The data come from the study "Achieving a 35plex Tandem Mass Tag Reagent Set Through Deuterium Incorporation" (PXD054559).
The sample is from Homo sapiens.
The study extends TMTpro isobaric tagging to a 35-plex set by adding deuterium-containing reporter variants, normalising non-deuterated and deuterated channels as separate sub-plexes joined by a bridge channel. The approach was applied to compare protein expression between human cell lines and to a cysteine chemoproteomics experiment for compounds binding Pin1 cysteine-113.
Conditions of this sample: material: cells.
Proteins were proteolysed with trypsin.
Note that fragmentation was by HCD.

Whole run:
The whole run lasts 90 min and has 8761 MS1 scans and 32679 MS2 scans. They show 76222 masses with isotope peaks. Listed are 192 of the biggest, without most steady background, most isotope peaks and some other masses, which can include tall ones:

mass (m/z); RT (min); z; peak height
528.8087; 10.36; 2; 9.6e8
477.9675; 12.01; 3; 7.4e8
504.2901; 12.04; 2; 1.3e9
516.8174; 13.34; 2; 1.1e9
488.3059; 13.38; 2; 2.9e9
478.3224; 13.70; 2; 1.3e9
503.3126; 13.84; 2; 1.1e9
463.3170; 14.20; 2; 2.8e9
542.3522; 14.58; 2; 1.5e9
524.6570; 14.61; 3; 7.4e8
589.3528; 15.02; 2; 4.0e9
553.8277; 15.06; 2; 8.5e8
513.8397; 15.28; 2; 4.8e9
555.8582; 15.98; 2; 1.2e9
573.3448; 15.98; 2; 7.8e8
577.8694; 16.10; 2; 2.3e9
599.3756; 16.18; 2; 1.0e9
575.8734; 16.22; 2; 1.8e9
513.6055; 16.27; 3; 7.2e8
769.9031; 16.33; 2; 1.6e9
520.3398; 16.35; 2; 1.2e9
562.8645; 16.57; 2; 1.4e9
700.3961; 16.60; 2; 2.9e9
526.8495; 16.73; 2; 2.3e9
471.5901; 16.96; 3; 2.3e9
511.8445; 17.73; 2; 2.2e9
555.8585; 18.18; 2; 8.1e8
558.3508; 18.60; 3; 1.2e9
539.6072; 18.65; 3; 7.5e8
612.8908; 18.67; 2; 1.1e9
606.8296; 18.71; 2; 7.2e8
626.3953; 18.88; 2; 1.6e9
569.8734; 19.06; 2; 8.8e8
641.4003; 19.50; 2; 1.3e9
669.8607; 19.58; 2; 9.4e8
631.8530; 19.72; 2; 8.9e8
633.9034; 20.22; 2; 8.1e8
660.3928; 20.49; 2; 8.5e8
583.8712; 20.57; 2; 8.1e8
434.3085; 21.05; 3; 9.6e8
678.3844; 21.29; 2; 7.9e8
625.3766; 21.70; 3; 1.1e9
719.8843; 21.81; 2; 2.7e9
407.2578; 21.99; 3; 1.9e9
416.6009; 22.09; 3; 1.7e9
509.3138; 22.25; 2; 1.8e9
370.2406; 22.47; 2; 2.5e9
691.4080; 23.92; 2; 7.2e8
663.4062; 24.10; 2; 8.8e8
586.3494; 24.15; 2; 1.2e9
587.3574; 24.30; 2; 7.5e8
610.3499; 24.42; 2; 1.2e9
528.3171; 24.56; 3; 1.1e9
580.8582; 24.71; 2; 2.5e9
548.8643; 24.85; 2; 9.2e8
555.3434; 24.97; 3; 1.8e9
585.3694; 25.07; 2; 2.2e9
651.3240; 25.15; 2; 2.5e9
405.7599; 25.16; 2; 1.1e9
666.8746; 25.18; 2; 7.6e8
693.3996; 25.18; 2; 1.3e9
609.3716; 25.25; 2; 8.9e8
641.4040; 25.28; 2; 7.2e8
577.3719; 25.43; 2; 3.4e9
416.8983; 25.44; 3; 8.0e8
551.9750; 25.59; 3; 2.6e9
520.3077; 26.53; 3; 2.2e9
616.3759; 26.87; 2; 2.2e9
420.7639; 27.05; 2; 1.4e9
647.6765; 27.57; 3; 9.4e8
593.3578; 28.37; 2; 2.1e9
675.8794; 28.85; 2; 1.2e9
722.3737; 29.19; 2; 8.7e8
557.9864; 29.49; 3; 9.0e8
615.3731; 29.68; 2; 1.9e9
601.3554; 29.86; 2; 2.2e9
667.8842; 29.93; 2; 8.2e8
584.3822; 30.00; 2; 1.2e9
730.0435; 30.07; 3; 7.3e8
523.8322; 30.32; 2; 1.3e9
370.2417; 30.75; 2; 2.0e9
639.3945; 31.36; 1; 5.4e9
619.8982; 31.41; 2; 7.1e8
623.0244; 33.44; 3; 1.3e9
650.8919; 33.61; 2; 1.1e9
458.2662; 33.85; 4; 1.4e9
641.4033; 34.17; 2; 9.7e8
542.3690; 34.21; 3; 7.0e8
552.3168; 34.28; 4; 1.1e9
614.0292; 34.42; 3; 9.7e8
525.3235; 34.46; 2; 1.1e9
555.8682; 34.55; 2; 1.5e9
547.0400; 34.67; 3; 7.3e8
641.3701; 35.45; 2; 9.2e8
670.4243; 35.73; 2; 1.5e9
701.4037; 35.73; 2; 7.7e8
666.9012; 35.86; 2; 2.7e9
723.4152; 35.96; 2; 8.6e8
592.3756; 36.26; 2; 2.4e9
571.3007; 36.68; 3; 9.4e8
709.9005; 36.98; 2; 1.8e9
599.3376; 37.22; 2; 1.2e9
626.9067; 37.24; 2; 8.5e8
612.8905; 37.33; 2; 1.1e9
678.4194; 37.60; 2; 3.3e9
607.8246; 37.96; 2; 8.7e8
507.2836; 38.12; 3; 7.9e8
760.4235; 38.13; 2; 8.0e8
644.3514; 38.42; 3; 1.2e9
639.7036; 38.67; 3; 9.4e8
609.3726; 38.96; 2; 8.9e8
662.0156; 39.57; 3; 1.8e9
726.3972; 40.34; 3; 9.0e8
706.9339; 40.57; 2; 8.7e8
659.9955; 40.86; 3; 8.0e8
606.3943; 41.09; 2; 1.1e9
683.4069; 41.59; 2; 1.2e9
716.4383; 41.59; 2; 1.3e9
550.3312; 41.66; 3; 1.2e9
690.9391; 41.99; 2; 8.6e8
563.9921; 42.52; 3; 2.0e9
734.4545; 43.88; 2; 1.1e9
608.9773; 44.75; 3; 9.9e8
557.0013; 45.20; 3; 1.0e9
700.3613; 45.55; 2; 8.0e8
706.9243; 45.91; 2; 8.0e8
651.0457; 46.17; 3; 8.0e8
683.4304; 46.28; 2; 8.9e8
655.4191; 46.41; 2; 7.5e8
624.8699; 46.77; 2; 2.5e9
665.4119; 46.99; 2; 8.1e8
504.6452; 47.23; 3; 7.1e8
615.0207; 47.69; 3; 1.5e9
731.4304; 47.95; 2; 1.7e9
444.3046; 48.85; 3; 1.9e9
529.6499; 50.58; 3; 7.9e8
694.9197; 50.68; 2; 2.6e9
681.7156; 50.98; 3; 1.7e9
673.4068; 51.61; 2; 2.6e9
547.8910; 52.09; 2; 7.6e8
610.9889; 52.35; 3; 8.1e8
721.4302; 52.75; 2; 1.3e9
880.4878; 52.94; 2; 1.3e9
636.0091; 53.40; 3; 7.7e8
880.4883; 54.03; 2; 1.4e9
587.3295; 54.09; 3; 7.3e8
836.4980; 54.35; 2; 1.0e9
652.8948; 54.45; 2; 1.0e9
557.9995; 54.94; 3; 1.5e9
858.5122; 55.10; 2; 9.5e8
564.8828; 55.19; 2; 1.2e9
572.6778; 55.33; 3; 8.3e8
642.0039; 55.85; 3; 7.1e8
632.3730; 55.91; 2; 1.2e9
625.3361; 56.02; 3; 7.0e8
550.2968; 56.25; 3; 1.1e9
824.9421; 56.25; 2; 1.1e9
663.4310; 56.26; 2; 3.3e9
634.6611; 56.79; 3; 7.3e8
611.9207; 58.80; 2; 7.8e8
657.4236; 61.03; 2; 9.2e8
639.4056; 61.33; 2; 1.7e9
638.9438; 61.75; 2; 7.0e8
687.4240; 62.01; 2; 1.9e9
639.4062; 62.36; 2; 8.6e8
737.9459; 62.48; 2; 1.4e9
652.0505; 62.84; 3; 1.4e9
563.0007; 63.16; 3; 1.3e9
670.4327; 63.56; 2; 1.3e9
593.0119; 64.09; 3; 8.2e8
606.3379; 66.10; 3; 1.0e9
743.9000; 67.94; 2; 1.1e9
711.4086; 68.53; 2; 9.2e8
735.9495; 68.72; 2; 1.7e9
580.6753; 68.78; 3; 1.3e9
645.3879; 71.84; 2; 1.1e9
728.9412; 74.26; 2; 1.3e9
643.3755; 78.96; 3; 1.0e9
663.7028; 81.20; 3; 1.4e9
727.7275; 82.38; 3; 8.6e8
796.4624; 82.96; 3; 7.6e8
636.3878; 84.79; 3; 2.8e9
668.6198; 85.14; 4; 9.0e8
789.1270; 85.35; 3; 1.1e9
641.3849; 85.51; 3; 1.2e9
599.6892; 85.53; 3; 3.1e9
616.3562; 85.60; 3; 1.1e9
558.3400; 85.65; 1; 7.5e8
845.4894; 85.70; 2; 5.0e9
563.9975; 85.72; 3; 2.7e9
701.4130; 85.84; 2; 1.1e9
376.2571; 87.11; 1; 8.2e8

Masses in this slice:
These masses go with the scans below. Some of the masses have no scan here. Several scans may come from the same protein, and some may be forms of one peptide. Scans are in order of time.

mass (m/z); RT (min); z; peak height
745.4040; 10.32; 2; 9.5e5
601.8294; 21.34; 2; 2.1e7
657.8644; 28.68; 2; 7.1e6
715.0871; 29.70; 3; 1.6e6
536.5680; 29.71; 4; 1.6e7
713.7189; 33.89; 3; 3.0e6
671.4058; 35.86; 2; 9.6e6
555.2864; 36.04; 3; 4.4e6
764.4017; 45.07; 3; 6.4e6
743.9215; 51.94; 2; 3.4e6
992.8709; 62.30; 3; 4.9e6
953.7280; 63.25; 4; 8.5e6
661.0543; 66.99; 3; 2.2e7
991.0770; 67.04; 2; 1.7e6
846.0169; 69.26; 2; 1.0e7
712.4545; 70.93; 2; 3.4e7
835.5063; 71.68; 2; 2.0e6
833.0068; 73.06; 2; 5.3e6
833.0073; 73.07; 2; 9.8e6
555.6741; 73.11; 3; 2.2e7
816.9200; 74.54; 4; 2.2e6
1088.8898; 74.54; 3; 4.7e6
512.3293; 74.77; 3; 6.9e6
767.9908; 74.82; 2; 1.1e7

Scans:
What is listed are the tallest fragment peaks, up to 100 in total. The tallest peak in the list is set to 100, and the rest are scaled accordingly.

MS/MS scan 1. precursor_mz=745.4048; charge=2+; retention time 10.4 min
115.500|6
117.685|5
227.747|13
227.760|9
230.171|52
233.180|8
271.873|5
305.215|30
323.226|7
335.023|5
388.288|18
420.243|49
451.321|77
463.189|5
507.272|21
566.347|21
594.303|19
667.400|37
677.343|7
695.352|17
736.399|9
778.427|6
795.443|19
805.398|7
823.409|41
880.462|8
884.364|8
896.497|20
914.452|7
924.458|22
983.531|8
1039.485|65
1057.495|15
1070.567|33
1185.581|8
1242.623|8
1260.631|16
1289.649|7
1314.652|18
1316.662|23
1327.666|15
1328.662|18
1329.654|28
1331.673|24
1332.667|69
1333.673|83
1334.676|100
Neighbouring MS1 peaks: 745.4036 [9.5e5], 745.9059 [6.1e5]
First choice: (+304.21)-DSSTQTDK(+304.21)
P(correct): 0.99
Source protein: Angiomotin-like protein 1 (AMOTL1, Q8IY63)
Peaks accounted for:
ion	m/z
cleaved tag	305.215
b(1)	420.243
y(1)	451.321
b(2)	507.272
y(2)	566.347
b(3)	594.303
y(3)	667.400
b(4)-H2O	677.343
b(4)	695.352
p-H2O++	736.399
y(4)-NH3	778.427
y(4)	795.443
b(5)-H2O	805.398
b(5)	823.409
y(5)	896.497
b(6)	924.458
y(6)	983.531
b(7)	1039.485
y(7)	1070.567

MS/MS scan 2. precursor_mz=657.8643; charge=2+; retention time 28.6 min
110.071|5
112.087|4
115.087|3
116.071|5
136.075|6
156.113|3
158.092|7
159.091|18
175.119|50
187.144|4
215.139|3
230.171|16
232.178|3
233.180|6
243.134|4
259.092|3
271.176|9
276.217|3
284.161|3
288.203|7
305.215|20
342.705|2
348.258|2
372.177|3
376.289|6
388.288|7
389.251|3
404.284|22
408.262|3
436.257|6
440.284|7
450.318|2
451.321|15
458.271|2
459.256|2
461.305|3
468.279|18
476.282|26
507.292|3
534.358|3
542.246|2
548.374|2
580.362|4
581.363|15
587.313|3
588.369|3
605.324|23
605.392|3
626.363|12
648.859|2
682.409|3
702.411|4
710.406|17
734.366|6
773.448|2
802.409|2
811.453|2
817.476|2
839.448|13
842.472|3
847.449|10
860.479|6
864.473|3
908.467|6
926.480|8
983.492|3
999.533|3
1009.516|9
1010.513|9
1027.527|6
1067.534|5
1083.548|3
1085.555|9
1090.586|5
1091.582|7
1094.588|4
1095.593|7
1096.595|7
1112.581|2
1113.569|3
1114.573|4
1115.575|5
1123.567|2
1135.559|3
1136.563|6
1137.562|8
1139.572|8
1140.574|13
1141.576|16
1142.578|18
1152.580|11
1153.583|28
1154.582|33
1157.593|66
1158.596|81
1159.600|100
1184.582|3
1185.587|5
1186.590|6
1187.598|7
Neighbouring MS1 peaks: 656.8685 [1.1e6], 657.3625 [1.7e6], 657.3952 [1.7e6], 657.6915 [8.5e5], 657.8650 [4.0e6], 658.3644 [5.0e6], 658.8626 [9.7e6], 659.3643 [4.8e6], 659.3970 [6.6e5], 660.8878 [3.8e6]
First choice: (+304.21)-YLEESTIR
P(correct): 0.99
Source protein: Angiomotin-like protein 1 (AMOTL1, Q8IY63)
Peaks accounted for:
ion	m/z
imm R-NH3	112.087
imm Y	136.075
y(1)-NH3	158.092
y(1)	175.119
y(2)-NH3	271.176
y(2)	288.203
cleaved tag	305.215
LEE internal	372.177
y(3)	389.251
a(1)	440.284
y(4)-H2O	458.271
y(4)-NH3	459.256
b(1)	468.279
y(4)	476.282
b(2)	581.363
y(5)-H2O	587.313
y(5)	605.324
p-H2O++	648.859
a(3)	682.409
b(3)	710.406
y(6)	734.366
a(4)	811.453
b(4)	839.448
y(7)	847.449
b(5)-H2O	908.467
b(5)	926.480
a(6)	999.533
b(6)-H2O	1009.516
b(6)-H2O isotope	1010.513
b(6)	1027.527

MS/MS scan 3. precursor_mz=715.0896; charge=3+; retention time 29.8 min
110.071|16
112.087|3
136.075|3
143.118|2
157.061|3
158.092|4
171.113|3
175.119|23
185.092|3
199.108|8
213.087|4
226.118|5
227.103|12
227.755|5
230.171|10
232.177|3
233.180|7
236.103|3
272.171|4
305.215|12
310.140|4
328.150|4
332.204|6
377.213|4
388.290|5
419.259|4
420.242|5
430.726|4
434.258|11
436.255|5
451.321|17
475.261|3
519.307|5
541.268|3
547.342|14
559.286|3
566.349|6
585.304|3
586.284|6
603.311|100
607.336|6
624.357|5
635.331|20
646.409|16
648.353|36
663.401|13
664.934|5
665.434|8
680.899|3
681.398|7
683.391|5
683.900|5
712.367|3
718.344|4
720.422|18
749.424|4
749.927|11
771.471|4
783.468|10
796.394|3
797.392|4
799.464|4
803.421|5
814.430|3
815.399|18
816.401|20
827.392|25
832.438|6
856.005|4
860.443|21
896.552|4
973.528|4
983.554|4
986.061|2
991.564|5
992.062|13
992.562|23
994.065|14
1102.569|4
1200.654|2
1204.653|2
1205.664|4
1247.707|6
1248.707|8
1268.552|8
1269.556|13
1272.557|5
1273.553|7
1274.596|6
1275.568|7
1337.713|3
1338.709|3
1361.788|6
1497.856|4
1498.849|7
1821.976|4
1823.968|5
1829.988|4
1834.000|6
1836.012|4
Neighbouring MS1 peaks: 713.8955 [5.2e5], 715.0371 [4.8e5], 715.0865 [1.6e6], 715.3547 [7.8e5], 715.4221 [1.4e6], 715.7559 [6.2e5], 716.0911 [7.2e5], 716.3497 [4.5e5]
First choice: (+304.21)-ELVHIK(+304.21)PDQSNVR
P(correct): 0.99
Source protein: Solute carrier family 12 member 4 (SLC12A4, Q9UP95)
Peaks accounted for:
ion	m/z
imm H	110.071
imm R-NH3	112.087
y(1)-NH3	158.092
y(1)	175.119
cleaved tag	305.215
b(1)	434.258
y(4)	475.261
b(2)	547.342
y(5)-H2O	585.304
y(5)-NH3	586.284
y(5)	603.311
y(8)++	624.357
b(3)	646.409
b(6)++	664.934
y(9)++	680.899
y(6)	718.344
y(10)++	749.424
b(4)	783.468
y(7)-H2O	797.392
y(7)	815.399
b(5)	896.552
y(8)	1247.707
y(8) isotope	1248.707
y(10)	1497.856

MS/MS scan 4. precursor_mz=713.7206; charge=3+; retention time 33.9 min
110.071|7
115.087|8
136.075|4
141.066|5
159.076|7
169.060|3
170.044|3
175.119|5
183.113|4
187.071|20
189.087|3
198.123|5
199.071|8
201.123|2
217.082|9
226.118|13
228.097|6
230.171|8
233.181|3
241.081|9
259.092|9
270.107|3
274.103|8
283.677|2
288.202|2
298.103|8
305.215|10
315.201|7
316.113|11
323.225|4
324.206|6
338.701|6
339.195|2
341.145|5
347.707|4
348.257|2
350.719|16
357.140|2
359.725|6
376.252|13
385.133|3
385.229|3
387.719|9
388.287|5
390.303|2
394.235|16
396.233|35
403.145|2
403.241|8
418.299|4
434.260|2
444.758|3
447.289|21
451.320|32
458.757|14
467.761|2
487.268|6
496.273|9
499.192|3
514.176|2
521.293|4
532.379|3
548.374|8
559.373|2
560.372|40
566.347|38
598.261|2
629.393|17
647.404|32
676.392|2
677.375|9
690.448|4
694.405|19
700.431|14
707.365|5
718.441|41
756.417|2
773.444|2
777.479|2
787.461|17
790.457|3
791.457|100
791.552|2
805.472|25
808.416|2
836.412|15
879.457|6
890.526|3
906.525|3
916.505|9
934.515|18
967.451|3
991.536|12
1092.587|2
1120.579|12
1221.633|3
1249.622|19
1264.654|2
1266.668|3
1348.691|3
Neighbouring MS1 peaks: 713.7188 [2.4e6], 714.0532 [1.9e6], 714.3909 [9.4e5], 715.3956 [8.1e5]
First choice: (+304.21)-AALSASEGEEVPQDK(+304.21)
P(correct): 0.99
Source protein: Apoptosis-inducing factor 1, mitochondrial (AIFM1, O95831)
Peaks accounted for:
ion	m/z
SA-H2O internal	141.066
SA internal	159.076
EG-H2O internal	169.060
LS-H2O internal	183.113
EG internal	187.071
SE-CO internal	189.087
PQ-CO internal	198.123
SE-H2O internal	199.071
LS internal	201.123
SE internal	217.082
PQ internal	226.118
EE-H2O internal	241.081
EE internal	259.092
SEG internal	274.103
y(2)++	283.677
EGE-H2O internal	298.103
cleaved tag	305.215
EGE internal	316.113
y(3)-H2O++	338.701
y(3)-NH3++	339.195
PQD internal	341.145
y(3)++	347.707
a(1)	348.257
b(1)	376.252
y(4)-NH3++	387.719
y(4)++	396.233
SEGE internal	403.145
b(2)	447.289
y(1)	451.320
a(3)	532.379
b(3)	560.372
y(2)	566.347
b(4)-H2O	629.393
b(4)	647.404
y(3)-H2O	676.392
y(3)-NH3	677.375
a(5)	690.448
y(3)	694.405
b(5)-H2O	700.431
b(5)	718.441
y(4)-H2O	773.444
a(6)	777.479
b(6)-H2O	787.461
y(4)	791.457
b(6)	805.472
y(5)	890.526
a(7)	906.525
b(7)-H2O	916.505
b(7)	934.515
b(8)	991.536
a(9)	1092.587
b(9)	1120.579
a(10)	1221.633
b(10)	1249.622
b(11)	1348.691

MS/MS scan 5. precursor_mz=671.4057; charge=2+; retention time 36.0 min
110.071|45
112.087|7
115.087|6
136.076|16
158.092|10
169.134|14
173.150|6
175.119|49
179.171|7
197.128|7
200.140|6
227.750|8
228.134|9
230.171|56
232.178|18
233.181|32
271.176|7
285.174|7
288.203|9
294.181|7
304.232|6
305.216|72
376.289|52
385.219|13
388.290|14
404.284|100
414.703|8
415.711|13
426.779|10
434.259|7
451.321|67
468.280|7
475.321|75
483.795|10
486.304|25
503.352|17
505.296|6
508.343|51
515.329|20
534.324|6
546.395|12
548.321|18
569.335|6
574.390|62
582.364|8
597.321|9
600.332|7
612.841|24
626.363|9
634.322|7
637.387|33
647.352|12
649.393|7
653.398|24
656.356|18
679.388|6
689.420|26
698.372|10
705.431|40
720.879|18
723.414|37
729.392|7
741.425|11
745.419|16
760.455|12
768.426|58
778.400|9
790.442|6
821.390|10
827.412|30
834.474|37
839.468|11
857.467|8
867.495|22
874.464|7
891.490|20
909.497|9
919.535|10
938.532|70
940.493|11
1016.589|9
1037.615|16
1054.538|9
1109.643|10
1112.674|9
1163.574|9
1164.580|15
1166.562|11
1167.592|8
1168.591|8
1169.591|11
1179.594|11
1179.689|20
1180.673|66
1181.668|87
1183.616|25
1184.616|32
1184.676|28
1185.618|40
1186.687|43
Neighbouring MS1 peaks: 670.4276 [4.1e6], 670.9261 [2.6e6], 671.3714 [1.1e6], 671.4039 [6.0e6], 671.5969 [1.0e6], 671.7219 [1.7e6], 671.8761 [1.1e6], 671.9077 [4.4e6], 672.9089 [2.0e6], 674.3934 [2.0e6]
First choice: (+304.21)-VVADAMK(+304.21)
P(correct): 0.99
Source protein: Unconventional myosin-Id (MYO1D, O94832)
Peaks accounted for:
ion	m/z
cleaved tag	305.216
a(1)	376.289
b(1)	404.284
y(1)	451.321
b(2)	503.352
a(3)	546.395
b(3)	574.390
y(2)	582.364
y(3)	653.398
b(4)	689.420
b(5)	760.455
y(4)	768.426
y(5)	839.468
b(6)	891.490
y(6)	938.532

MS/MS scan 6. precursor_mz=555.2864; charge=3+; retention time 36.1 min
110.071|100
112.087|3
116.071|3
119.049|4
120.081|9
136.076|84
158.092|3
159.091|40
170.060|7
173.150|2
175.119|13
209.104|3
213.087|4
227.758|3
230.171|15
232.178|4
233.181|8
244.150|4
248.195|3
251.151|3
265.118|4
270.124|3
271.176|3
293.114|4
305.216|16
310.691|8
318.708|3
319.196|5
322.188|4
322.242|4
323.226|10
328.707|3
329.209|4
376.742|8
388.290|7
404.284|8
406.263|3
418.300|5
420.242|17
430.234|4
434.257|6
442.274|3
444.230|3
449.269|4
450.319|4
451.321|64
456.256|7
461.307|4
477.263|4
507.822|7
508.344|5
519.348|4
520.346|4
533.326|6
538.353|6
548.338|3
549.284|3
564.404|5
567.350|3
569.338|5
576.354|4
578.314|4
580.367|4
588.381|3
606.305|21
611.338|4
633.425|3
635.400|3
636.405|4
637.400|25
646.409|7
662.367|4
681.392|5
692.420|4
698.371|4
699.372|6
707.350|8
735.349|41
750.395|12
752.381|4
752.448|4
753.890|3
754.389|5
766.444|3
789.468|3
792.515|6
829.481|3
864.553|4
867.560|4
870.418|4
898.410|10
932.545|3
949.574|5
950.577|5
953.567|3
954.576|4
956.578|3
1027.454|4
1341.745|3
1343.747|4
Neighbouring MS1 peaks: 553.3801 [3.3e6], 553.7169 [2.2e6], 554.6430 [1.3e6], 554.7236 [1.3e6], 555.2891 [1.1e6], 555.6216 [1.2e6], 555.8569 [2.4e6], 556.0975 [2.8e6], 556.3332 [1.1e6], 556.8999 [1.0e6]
First choice: (+304.21)-DGEEYEWK(+304.21)
P(correct): 0.99
Source protein: Sodium bicarbonate cotransporter 3 (SLC4A7, Q9Y6M7)
Peaks accounted for:
ion	m/z
imm Y	136.076
imm W	159.091
EY-CO internal	265.118
EY internal	293.114
cleaved tag	305.216
y(2)-NH3++	310.691
b(1)	420.242
a(2)	449.269
y(1)	451.321
y(4)-H2O++	456.256
b(2)	477.263
p-H2O+++	549.284
a(3)	578.314
b(3)	606.305
y(2)	637.400
a(4)	707.350
b(4)	735.349
y(3)	766.444
a(5)	870.418
b(5)	898.410
b(6)	1027.454

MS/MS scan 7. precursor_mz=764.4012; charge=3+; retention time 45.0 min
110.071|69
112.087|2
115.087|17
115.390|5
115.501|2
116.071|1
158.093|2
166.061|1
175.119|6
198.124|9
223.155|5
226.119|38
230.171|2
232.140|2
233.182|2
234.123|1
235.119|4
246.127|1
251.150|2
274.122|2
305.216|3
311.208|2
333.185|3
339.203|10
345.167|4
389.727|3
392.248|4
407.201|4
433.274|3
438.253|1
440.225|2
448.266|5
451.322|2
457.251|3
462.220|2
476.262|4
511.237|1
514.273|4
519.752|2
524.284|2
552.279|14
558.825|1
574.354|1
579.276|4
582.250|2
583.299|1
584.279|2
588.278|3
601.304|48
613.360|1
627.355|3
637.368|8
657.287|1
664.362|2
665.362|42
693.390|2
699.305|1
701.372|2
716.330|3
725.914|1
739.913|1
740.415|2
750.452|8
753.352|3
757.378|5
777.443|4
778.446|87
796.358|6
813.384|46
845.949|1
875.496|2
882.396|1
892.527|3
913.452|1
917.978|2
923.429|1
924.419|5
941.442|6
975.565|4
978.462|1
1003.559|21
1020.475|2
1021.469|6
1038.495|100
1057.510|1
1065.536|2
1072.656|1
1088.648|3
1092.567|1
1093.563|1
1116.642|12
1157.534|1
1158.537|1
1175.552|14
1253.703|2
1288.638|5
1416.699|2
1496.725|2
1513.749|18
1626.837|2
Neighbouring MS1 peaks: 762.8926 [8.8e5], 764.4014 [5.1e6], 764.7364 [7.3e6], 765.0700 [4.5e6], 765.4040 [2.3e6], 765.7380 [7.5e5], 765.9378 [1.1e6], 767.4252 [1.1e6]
First choice: (+304.21)-SC(+57.02)LLPQLHPQPDSGPQGR
P(correct): 0.99
Source protein: Geranylgeranyl transferase type-2 subunit alpha (RABGGTA, Q92696)
Peaks accounted for:
ion	m/z
imm H	110.071
imm R-NH3	112.087
y(1)-NH3	158.093
y(1)	175.119
PQ-CO internal	198.124
LH-CO internal	223.155
PQ internal	226.119
y(2)	232.140
HP internal	235.119
C(+57.02)L-CO internal	246.127
LH internal	251.150
C(+57.02)L internal	274.122
cleaved tag	305.216
LPQ internal	339.203
b(1)	392.248
y(8)++	407.201
y(4)-NH3	440.225
y(4)	457.251
y(9)-H2O++	462.220
PQLH internal	476.262
y(10)-NH3++	511.237
y(5)	514.273
y(10)++	519.752
a(2)	524.284
b(2)	552.279
y(11)-H2O++	579.276
PQPDSG internal	582.250
y(6)-H2O	583.299
y(6)-NH3	584.279
y(11)++	588.278
y(6)	601.304
b(8)++	627.355
a(3)	637.368
b(3)	665.362
y(7)-NH3	699.305
PQLHPQ internal	701.372
y(7)	716.330
b(10)++	739.913
b(10)++ isotope	740.415
a(4)	750.452
y(14)++	757.378
b(4)	778.446
y(8)-NH3	796.358
y(8)	813.384
b(12)++	845.949
b(5)	875.496
b(14)++	917.978
y(9)-H2O	923.429
y(9)-NH3	924.419
y(9)	941.442
a(6)	975.565
b(6)	1003.559
y(10)-NH3	1021.469
y(10)	1038.495
a(7)	1088.648
b(7)	1116.642
y(11)-H2O	1157.534
y(11)-NH3	1158.537
y(11)	1175.552
b(8)	1253.703
y(12)	1288.638
y(13)	1416.699
y(14)-NH3	1496.725
y(14)	1513.749
y(15)	1626.837

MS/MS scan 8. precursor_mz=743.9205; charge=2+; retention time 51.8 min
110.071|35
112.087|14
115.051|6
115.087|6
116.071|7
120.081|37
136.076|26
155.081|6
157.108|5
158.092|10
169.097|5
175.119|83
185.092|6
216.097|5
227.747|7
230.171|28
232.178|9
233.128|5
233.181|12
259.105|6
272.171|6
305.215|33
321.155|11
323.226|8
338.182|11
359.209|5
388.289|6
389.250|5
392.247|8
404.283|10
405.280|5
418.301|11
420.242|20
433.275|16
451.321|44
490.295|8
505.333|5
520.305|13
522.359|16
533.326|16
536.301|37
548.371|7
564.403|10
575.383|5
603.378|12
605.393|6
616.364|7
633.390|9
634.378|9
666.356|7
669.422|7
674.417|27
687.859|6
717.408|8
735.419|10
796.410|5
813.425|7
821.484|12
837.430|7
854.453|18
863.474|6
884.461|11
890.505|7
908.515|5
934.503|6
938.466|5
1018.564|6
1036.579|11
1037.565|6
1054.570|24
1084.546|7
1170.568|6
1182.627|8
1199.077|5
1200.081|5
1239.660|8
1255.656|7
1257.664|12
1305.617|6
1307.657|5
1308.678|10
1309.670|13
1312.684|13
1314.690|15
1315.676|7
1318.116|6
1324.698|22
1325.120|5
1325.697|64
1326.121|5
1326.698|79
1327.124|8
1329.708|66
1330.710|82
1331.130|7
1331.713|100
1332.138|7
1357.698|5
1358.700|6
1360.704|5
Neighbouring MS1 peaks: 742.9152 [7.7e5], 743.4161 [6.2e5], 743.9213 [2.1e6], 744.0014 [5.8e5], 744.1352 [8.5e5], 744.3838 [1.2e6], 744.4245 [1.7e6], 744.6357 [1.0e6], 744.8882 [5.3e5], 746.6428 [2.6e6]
First choice: (+304.21)-QGLAFSQIYR
P(correct): 0.99
Source protein: Nuclear receptor coactivator 2 (NCOA2, Q15596)
Peaks accounted for:
ion	m/z
imm R-NH3	112.087
imm F	120.081
imm Y	136.076
y(1)-H2O	157.108
y(1)-NH3	158.092
y(1)	175.119
cleaved tag	305.215
y(2)-NH3	321.155
y(2)	338.182
a(1)	405.280
b(1)	433.275
b(2)	490.295
a(3)	575.383
b(3)	603.378
y(5)	666.356
b(4)	674.417
y(6)	813.425
b(5)	821.484
y(7)	884.461
b(6)-H2O	890.505
b(6)	908.515
b(7)-H2O	1018.564
b(7)	1036.579
y(9)	1054.570

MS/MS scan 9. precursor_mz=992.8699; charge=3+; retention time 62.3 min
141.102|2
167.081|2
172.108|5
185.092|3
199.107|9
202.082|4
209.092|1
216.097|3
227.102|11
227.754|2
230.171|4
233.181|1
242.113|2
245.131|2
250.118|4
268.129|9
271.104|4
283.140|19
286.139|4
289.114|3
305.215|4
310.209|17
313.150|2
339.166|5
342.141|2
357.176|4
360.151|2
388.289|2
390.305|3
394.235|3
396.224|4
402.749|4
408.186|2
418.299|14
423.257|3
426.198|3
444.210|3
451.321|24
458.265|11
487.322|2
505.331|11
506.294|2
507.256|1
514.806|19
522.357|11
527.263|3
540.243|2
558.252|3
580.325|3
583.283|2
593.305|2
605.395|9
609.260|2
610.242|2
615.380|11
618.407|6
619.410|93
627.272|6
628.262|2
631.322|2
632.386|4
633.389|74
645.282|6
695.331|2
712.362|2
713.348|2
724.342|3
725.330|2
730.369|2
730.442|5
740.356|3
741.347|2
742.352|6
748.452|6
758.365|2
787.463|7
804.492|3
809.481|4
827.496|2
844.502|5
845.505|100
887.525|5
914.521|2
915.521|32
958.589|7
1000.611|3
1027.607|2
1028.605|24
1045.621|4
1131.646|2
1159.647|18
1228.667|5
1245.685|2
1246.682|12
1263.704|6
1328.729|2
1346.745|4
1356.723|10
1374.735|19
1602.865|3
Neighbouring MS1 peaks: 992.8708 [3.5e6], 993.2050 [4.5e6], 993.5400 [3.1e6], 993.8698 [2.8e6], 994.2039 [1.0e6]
First choice: (+304.21)-LSQPGQLMSQPSTASNSLPEPAK(+304.21)
P(correct): 0.95
Source protein: Inhibitor of nuclear factor kappa-B kinase subunit beta (IKBKB, O14920)
Peaks accounted for:
ion	m/z
PS-H2O internal	167.081
PS internal	185.092
PE-CO internal	199.107
SN internal	202.082
PE-H2O internal	209.092
SQ internal	216.097
PE internal	227.102
LM internal	245.131
PST-H2O internal	268.129
SNS-H2O internal	271.104
QPG internal	283.140
PST internal	286.139
SNS internal	289.114
cleaved tag	305.215
y(3)++	310.209
SQP internal	313.150
PSTA internal	357.176
ASNS internal	360.151
a(1)	390.305
PGQL internal	396.224
b(1)	418.299
y(5)++	423.257
PSTAS internal	444.210
y(1)	451.321
b(2)-H2O	487.322
b(2)	505.331
y(7)-NH3++	514.806
y(2)	522.357
PGQLM internal	527.263
PSTASN internal	558.252
a(3)	605.395
b(3)-H2O	615.380
y(3)	619.410
b(3)	633.389
b(4)	730.442
y(4)	748.452
b(5)	787.463
y(5)-H2O	827.496
y(5)	845.505
a(6)	887.525
b(6)	915.521
y(6)	958.589
a(7)	1000.611
y(7)-H2O	1027.607
b(7)	1028.605
y(7)	1045.621
a(8)	1131.646
b(8)	1159.647
b(9)-H2O	1228.667
b(9)	1246.682
a(10)	1346.745
b(10)-H2O	1356.723
b(10)	1374.735
y(13)	1602.865

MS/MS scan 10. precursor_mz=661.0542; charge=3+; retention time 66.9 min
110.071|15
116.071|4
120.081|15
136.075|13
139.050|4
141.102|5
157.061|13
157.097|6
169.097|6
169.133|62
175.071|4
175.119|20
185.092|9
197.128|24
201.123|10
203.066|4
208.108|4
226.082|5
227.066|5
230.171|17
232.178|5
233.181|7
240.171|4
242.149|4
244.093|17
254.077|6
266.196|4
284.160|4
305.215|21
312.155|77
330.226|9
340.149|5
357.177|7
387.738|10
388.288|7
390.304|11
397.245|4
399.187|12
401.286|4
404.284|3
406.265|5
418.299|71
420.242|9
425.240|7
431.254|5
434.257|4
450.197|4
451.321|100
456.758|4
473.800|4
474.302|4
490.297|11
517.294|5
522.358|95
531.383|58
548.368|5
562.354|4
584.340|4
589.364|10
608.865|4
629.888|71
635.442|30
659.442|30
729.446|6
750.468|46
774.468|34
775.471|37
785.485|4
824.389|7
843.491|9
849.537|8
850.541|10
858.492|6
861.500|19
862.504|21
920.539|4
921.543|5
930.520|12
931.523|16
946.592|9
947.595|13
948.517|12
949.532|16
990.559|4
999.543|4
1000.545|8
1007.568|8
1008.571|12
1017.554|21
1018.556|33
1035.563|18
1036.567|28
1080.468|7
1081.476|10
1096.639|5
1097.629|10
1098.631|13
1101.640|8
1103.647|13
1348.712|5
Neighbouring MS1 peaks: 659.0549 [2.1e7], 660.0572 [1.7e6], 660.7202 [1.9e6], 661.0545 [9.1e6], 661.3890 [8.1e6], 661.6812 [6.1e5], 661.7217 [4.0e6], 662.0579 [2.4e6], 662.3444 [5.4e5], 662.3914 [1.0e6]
First choice: (+304.21)-LLQDSSSPVDLAK(+304.21)
P(correct): 0.99
Source protein: Nuclear receptor coactivator 2 (NCOA2, Q15596)
Peaks accounted for:
ion	m/z
SS-H2O internal	157.061
SP-CO internal	157.097
PV-CO internal	169.133
SS internal	175.071
SP internal	185.092
PV internal	197.128
DS internal	203.066
LQ internal	242.149
QD internal	244.093
SPV internal	284.160
cleaved tag	305.215
PVD internal	312.155
LQD internal	357.177
a(1)	390.304
SPVD internal	399.187
b(1)	418.299
PVDL internal	425.240
y(1)	451.321
y(6)++	473.800
y(6)++ isotope	474.302
y(2)	522.358
b(2)	531.383
y(3)	635.442
b(3)	659.442
y(4)	750.468
b(4)	774.468
b(5)-H2O	843.491
y(5)	849.537
b(5)	861.500
b(6)-H2O	930.520
y(6)	946.592
a(7)	1007.568
b(7)-H2O	1017.554
b(7)	1035.563

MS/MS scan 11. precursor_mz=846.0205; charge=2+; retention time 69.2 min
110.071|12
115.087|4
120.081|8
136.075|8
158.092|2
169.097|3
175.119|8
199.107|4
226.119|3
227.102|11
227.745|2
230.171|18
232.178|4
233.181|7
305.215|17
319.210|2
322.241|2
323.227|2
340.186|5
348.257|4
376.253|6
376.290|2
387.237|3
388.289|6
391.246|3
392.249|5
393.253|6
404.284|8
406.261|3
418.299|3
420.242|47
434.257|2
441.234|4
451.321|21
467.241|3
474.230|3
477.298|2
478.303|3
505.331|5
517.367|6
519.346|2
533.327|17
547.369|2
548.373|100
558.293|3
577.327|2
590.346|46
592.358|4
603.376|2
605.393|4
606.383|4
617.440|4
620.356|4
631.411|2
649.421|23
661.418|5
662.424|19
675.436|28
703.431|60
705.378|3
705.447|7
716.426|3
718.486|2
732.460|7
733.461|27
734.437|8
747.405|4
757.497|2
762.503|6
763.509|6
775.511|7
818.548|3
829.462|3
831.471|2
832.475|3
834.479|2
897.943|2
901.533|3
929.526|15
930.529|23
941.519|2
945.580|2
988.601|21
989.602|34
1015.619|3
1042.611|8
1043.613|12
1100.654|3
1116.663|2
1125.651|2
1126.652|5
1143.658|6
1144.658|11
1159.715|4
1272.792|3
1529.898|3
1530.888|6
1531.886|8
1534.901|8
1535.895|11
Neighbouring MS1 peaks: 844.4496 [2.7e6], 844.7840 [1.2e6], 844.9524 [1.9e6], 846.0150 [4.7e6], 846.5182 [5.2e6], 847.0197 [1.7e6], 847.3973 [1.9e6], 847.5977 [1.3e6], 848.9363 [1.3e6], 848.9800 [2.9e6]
First choice: (+304.21)-DIGLPEITPK(+304.21)
P(correct): 0.90
Source protein: Nuclear receptor coactivator 2 (NCOA2, Q15596)
Peaks accounted for:
ion	m/z
TP internal	199.107
PE internal	227.102
cleaved tag	305.215
LPE internal	340.186
a(1)	392.249
b(1)	420.242
PEIT internal	441.234
y(1)	451.321
a(2)	505.331
b(2)	533.327
y(2)	548.373
b(3)	590.346
y(3)-H2O	631.411
y(3)	649.421
a(4)	675.436
b(4)	703.431
y(4)	762.503
a(6)	901.533
b(6)	929.526
y(6)	988.601
b(7)	1042.611
b(8)-H2O	1125.651
b(8)	1143.658

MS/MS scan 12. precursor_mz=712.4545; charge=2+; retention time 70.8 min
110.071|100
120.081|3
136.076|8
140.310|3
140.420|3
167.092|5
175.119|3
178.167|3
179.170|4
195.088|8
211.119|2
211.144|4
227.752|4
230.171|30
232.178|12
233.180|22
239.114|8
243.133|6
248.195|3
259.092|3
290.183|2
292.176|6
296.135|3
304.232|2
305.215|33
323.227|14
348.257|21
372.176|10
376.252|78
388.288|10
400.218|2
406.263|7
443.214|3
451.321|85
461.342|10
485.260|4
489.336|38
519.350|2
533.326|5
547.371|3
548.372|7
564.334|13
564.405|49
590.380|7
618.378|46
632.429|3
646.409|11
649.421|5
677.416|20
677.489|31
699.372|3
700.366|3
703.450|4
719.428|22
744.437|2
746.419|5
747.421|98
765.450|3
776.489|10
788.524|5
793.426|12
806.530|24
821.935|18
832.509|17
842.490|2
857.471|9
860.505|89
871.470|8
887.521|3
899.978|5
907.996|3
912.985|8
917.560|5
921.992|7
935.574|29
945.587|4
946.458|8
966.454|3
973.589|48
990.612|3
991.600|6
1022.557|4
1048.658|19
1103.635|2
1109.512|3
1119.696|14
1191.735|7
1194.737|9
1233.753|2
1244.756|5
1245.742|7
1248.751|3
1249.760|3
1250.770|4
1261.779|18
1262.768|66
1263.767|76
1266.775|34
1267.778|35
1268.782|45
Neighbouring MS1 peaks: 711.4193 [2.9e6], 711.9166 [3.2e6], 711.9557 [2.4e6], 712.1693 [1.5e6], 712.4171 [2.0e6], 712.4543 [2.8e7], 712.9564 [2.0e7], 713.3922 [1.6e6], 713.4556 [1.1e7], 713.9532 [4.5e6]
First choice: (+304.21)-AIEELLK(+304.21)
P(correct): 0.50
Alternative assignments: (+304.21)-ALEELLK(+304.21) - 0.50
I/L variants: identical fragment masses.
Source protein: Tumor necrosis factor receptor superfamily member 19L (RELT, Q969Z4) (or a close relative)
Fragments explained for the leading candidate:
ion	m/z
IE internal	243.133
EE internal	259.092
cleaved tag	305.215
a(1)	348.257
IEE internal	372.176
b(1)	376.252
y(1)	451.321
a(2)	461.342
IEEL internal	485.260
b(2)	489.336
y(2)	564.405
a(3)	590.380
b(3)	618.378
y(3)	677.489
p-H2O++	703.450
a(4)	719.428
b(4)	747.421
y(4)-H2O	788.524
y(4)	806.530
a(5)	832.509
b(5)-H2O	842.490
b(5)	860.505
y(5)-H2O	917.560
y(5)	935.574
b(6)	973.589
y(6)	1048.658

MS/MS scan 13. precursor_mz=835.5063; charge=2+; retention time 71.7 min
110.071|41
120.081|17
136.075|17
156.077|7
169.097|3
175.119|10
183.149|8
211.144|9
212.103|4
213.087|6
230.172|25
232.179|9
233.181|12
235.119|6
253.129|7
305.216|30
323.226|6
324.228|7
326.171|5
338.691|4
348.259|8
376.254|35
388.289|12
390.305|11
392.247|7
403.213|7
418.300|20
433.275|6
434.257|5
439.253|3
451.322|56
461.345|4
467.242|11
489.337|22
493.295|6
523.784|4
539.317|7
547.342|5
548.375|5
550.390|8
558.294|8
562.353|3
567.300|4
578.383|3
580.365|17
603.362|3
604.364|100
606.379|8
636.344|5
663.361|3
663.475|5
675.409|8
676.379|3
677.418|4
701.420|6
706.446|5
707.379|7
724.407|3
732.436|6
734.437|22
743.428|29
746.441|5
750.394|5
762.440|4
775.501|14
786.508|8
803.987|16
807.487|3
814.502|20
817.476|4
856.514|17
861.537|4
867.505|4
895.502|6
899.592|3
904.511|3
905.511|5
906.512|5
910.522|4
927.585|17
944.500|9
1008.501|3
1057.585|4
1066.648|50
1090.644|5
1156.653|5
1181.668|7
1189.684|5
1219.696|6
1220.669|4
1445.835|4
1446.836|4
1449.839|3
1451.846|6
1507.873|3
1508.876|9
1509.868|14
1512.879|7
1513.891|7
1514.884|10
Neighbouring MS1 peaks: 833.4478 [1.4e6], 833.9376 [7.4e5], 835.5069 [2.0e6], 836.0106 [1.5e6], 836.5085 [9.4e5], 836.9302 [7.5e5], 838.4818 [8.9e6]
First choice: (+304.21)-ALDPLLYEK(+304.21)
P(correct): 0.99
Source protein: Geranylgeranyl transferase type-2 subunit alpha (RABGGTA, Q92696)
Peaks accounted for:
ion	m/z
imm Y	136.075
PL-CO internal	183.149
PL internal	211.144
DP internal	213.087
cleaved tag	305.216
PLL internal	324.228
LDP internal	326.171
a(1)	348.259
b(1)	376.254
LDPL internal	439.253
y(1)	451.322
a(2)	461.345
b(2)	489.337
y(2)-H2O	562.353
y(2)	580.365
b(3)	604.364
b(4)	701.420
y(3)	743.428
a(5)	786.508
b(5)	814.502
y(4)	856.514
a(6)	899.592
b(6)	927.585
y(6)	1066.648
b(7)	1090.644
y(7)	1181.668
b(8)	1219.696

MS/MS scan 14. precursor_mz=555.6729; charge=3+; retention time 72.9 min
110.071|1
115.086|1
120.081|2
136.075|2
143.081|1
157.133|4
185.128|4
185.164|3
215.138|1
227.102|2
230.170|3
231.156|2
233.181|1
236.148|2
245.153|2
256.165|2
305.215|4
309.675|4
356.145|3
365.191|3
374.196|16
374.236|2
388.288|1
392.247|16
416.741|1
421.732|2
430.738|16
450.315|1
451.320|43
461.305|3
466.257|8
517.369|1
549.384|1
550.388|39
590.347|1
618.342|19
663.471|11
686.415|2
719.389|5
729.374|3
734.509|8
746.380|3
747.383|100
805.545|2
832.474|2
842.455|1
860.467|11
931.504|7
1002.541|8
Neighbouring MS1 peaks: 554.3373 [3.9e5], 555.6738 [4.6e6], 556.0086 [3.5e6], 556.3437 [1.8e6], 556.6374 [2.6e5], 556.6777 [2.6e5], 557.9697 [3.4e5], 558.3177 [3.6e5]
First choice: (+304.21)-SPEELAALVK(+304.21)
P(correct): 0.99
Source protein: Geranylgeranyl transferase type-2 subunit alpha (RABGGTA, Q92696)
Peaks accounted for:
ion	m/z
AA-CO internal	115.086
AA internal	143.081
LA-CO internal	157.133
LA internal	185.128
PE internal	227.102
LAA internal	256.165
cleaved tag	305.215
PEE internal	356.145
b(1)	392.247
y(1)	451.320
a(2)	461.305
y(2)	550.388
a(3)	590.347
b(3)	618.342
y(3)	663.471
a(4)	719.389
b(4)-H2O	729.374
y(4)	734.509
b(4)	747.383
y(5)	805.545
a(5)	832.474
b(5)-H2O	842.455
b(5)	860.467
b(6)	931.504
b(7)	1002.541

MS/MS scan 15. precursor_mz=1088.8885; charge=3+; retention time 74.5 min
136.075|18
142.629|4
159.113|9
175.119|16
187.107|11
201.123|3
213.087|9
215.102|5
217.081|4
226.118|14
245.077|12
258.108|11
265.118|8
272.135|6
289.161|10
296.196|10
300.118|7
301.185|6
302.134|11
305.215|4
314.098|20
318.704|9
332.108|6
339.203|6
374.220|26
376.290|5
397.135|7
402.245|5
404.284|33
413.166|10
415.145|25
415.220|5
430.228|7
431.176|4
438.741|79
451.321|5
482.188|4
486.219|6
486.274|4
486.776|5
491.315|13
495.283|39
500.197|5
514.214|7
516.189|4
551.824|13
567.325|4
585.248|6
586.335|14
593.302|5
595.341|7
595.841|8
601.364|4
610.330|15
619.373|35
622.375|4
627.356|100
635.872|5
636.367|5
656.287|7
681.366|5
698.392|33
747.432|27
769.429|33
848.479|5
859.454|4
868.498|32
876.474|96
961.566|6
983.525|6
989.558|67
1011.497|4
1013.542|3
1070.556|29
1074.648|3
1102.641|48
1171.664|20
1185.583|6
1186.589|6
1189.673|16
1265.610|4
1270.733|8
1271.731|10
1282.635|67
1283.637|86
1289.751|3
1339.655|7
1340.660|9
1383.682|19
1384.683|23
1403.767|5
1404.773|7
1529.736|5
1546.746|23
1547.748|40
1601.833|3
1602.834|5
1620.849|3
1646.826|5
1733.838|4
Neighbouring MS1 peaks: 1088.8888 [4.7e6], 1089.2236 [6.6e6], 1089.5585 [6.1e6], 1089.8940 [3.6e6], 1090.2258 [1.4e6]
First choice: (+304.21)-VSQQELLSVDESVYTPDSDVAAPQINR
P(correct): 0.99
Source protein: DCC-interacting protein 13-beta (APPL2, Q8NEU8)
Peaks accounted for:
ion	m/z
imm Y	136.075
SV-CO internal	159.113
y(1)	175.119
SV internal	187.107
LS internal	201.123
PD internal	213.087
VD internal	215.102
ES internal	217.081
PQ internal	226.118
DE internal	245.077
QE internal	258.108
YT internal	265.118
y(2)-NH3	272.135
y(2)	289.161
PDS internal	300.118
SVD internal	302.134
cleaved tag	305.215
DES-H2O internal	314.098
DES internal	332.108
PQI internal	339.203
a(1)	376.290
y(3)	402.245
b(1)	404.284
PDSD internal	415.145
LSVD internal	415.220
SVDE internal	431.176
b(2)	491.315
PDSDV internal	514.214
PDSDVA internal	585.248
b(3)-H2O	601.364
y(5)-NH3	610.330
b(3)	619.373
y(5)	627.356
y(6)-NH3	681.366
y(6)	698.392
b(4)	747.432
y(7)	769.429
a(5)	848.479
b(5)-NH3	859.454
y(8)	868.498
b(5)	876.474
a(6)	961.566
y(9)	983.525
b(6)	989.558
y(10)	1070.556
a(7)	1074.648
b(7)	1102.641
b(8)-H2O	1171.664
y(11)	1185.583
y(22)-NH3++	1186.589
b(8)	1189.673
y(12)-NH3	1265.610
b(9)-H2O	1270.733
b(9)-H2O isotope	1271.731
y(12)	1282.635
y(12) isotope	1283.637
y(13)	1383.682
y(13) isotope	1384.683
b(10)	1403.767
b(10) isotope	1404.773
y(14)	1546.746
y(14) isotope	1547.748
b(12)-H2O	1601.833
b(12)-H2O isotope	1602.834

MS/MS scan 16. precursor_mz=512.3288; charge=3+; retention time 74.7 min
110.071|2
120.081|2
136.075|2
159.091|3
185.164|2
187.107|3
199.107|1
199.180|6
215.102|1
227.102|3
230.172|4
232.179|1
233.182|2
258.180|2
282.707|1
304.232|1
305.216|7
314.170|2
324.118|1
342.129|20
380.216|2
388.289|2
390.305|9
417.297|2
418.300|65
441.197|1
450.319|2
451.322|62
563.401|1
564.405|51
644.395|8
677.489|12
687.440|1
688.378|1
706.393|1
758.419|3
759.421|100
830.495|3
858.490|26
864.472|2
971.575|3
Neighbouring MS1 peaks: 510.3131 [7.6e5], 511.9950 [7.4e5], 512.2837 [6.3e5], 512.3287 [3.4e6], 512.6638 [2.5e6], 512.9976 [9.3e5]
First choice: (+304.21)-LPEDVLLK(+304.21)
P(correct): 0.99
Source protein: Geranylgeranyl transferase type-2 subunit alpha (RABGGTA, Q92696)
Peaks accounted for:
ion	m/z
DV-CO internal	187.107
PE-CO internal	199.107
DV internal	215.102
PE internal	227.102
y(2)++	282.707
cleaved tag	305.216
PED-H2O internal	324.118
PED internal	342.129
a(1)	390.305
b(1)	418.300
PEDV internal	441.197
y(1)	451.322
y(2)	564.405
b(3)	644.395
y(3)	677.489
b(4)	759.421
a(5)	830.495
b(5)	858.490
b(6)	971.575

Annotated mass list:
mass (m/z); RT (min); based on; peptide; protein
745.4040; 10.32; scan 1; (+304.21)-DSSTQTDK(+304.21); AMOTL1
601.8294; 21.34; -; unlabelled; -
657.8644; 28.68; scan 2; (+304.21)-YLEESTIR; AMOTL1
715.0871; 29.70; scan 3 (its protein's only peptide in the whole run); (+304.21)-ELVHIK(+304.21)PDQSNVR; SLC12A4 (rests on one peptide)
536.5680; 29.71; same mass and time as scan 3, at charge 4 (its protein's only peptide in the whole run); (+304.21)-ELVHIK(+304.21)PDQSNVR; SLC12A4 (rests on one peptide)
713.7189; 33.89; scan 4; (+304.21)-AALSASEGEEVPQDK(+304.21); AIFM1
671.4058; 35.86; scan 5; (+304.21)-VVADAMK(+304.21); MYO1D
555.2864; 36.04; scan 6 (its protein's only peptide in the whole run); (+304.21)-DGEEYEWK(+304.21); SLC4A7 (rests on one peptide)
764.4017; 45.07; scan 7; (+304.21)-SC(+57.02)LLPQLHPQPDSGPQGR; RABGGTA
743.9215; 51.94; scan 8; (+304.21)-QGLAFSQIYR; NCOA2
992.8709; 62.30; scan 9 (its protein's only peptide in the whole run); (+304.21)-LSQPGQLMSQPSTASNSLPEPAK(+304.21); IKBKB (rests on one peptide)
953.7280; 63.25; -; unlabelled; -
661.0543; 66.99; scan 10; (+304.21)-LLQDSSSPVDLAK(+304.21); NCOA2
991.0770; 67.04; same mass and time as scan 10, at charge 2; (+304.21)-LLQDSSSPVDLAK(+304.21); NCOA2
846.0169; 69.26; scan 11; (+304.21)-DIGLPEITPK(+304.21); NCOA2
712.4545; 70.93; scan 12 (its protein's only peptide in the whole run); (+304.21)-AIEELLK(+304.21) (I or L uncertain); RELT (or a close relative) (rests on one peptide)
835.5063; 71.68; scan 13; (+304.21)-ALDPLLYEK(+304.21); RABGGTA
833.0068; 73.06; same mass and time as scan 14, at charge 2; (+304.21)-SPEELAALVK(+304.21); RABGGTA
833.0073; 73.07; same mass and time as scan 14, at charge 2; (+304.21)-SPEELAALVK(+304.21); RABGGTA
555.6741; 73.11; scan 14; (+304.21)-SPEELAALVK(+304.21); RABGGTA
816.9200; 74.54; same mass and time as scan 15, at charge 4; (+304.21)-VSQQELLSVDESVYTPDSDVAAPQINR; APPL2
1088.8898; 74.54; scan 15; (+304.21)-VSQQELLSVDESVYTPDSDVAAPQINR; APPL2
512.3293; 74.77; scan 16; (+304.21)-LPEDVLLK(+304.21); RABGGTA
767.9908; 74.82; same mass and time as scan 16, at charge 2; (+304.21)-LPEDVLLK(+304.21); RABGGTA

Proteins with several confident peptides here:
- Scans 1 and 2: 2 peptides of Angiomotin-like protein 1 (AMOTL1, Q8IY63). These scans cover residues 691-698 and 874-881 of its 956 residues.
- Scans 7, 13, 14 and 16: 4 peptides of Geranylgeranyl transferase type-2 subunit alpha (RABGGTA, Q92696). These scans cover residues 81-90, 185-210 and 394-402 of its 567 residues.
- Scans 8, 10 and 11: 3 peptides of Nuclear receptor coactivator 2 (NCOA2, Q15596). These scans cover residues 329-338, 693-705 and 756-765 of its 1464 residues.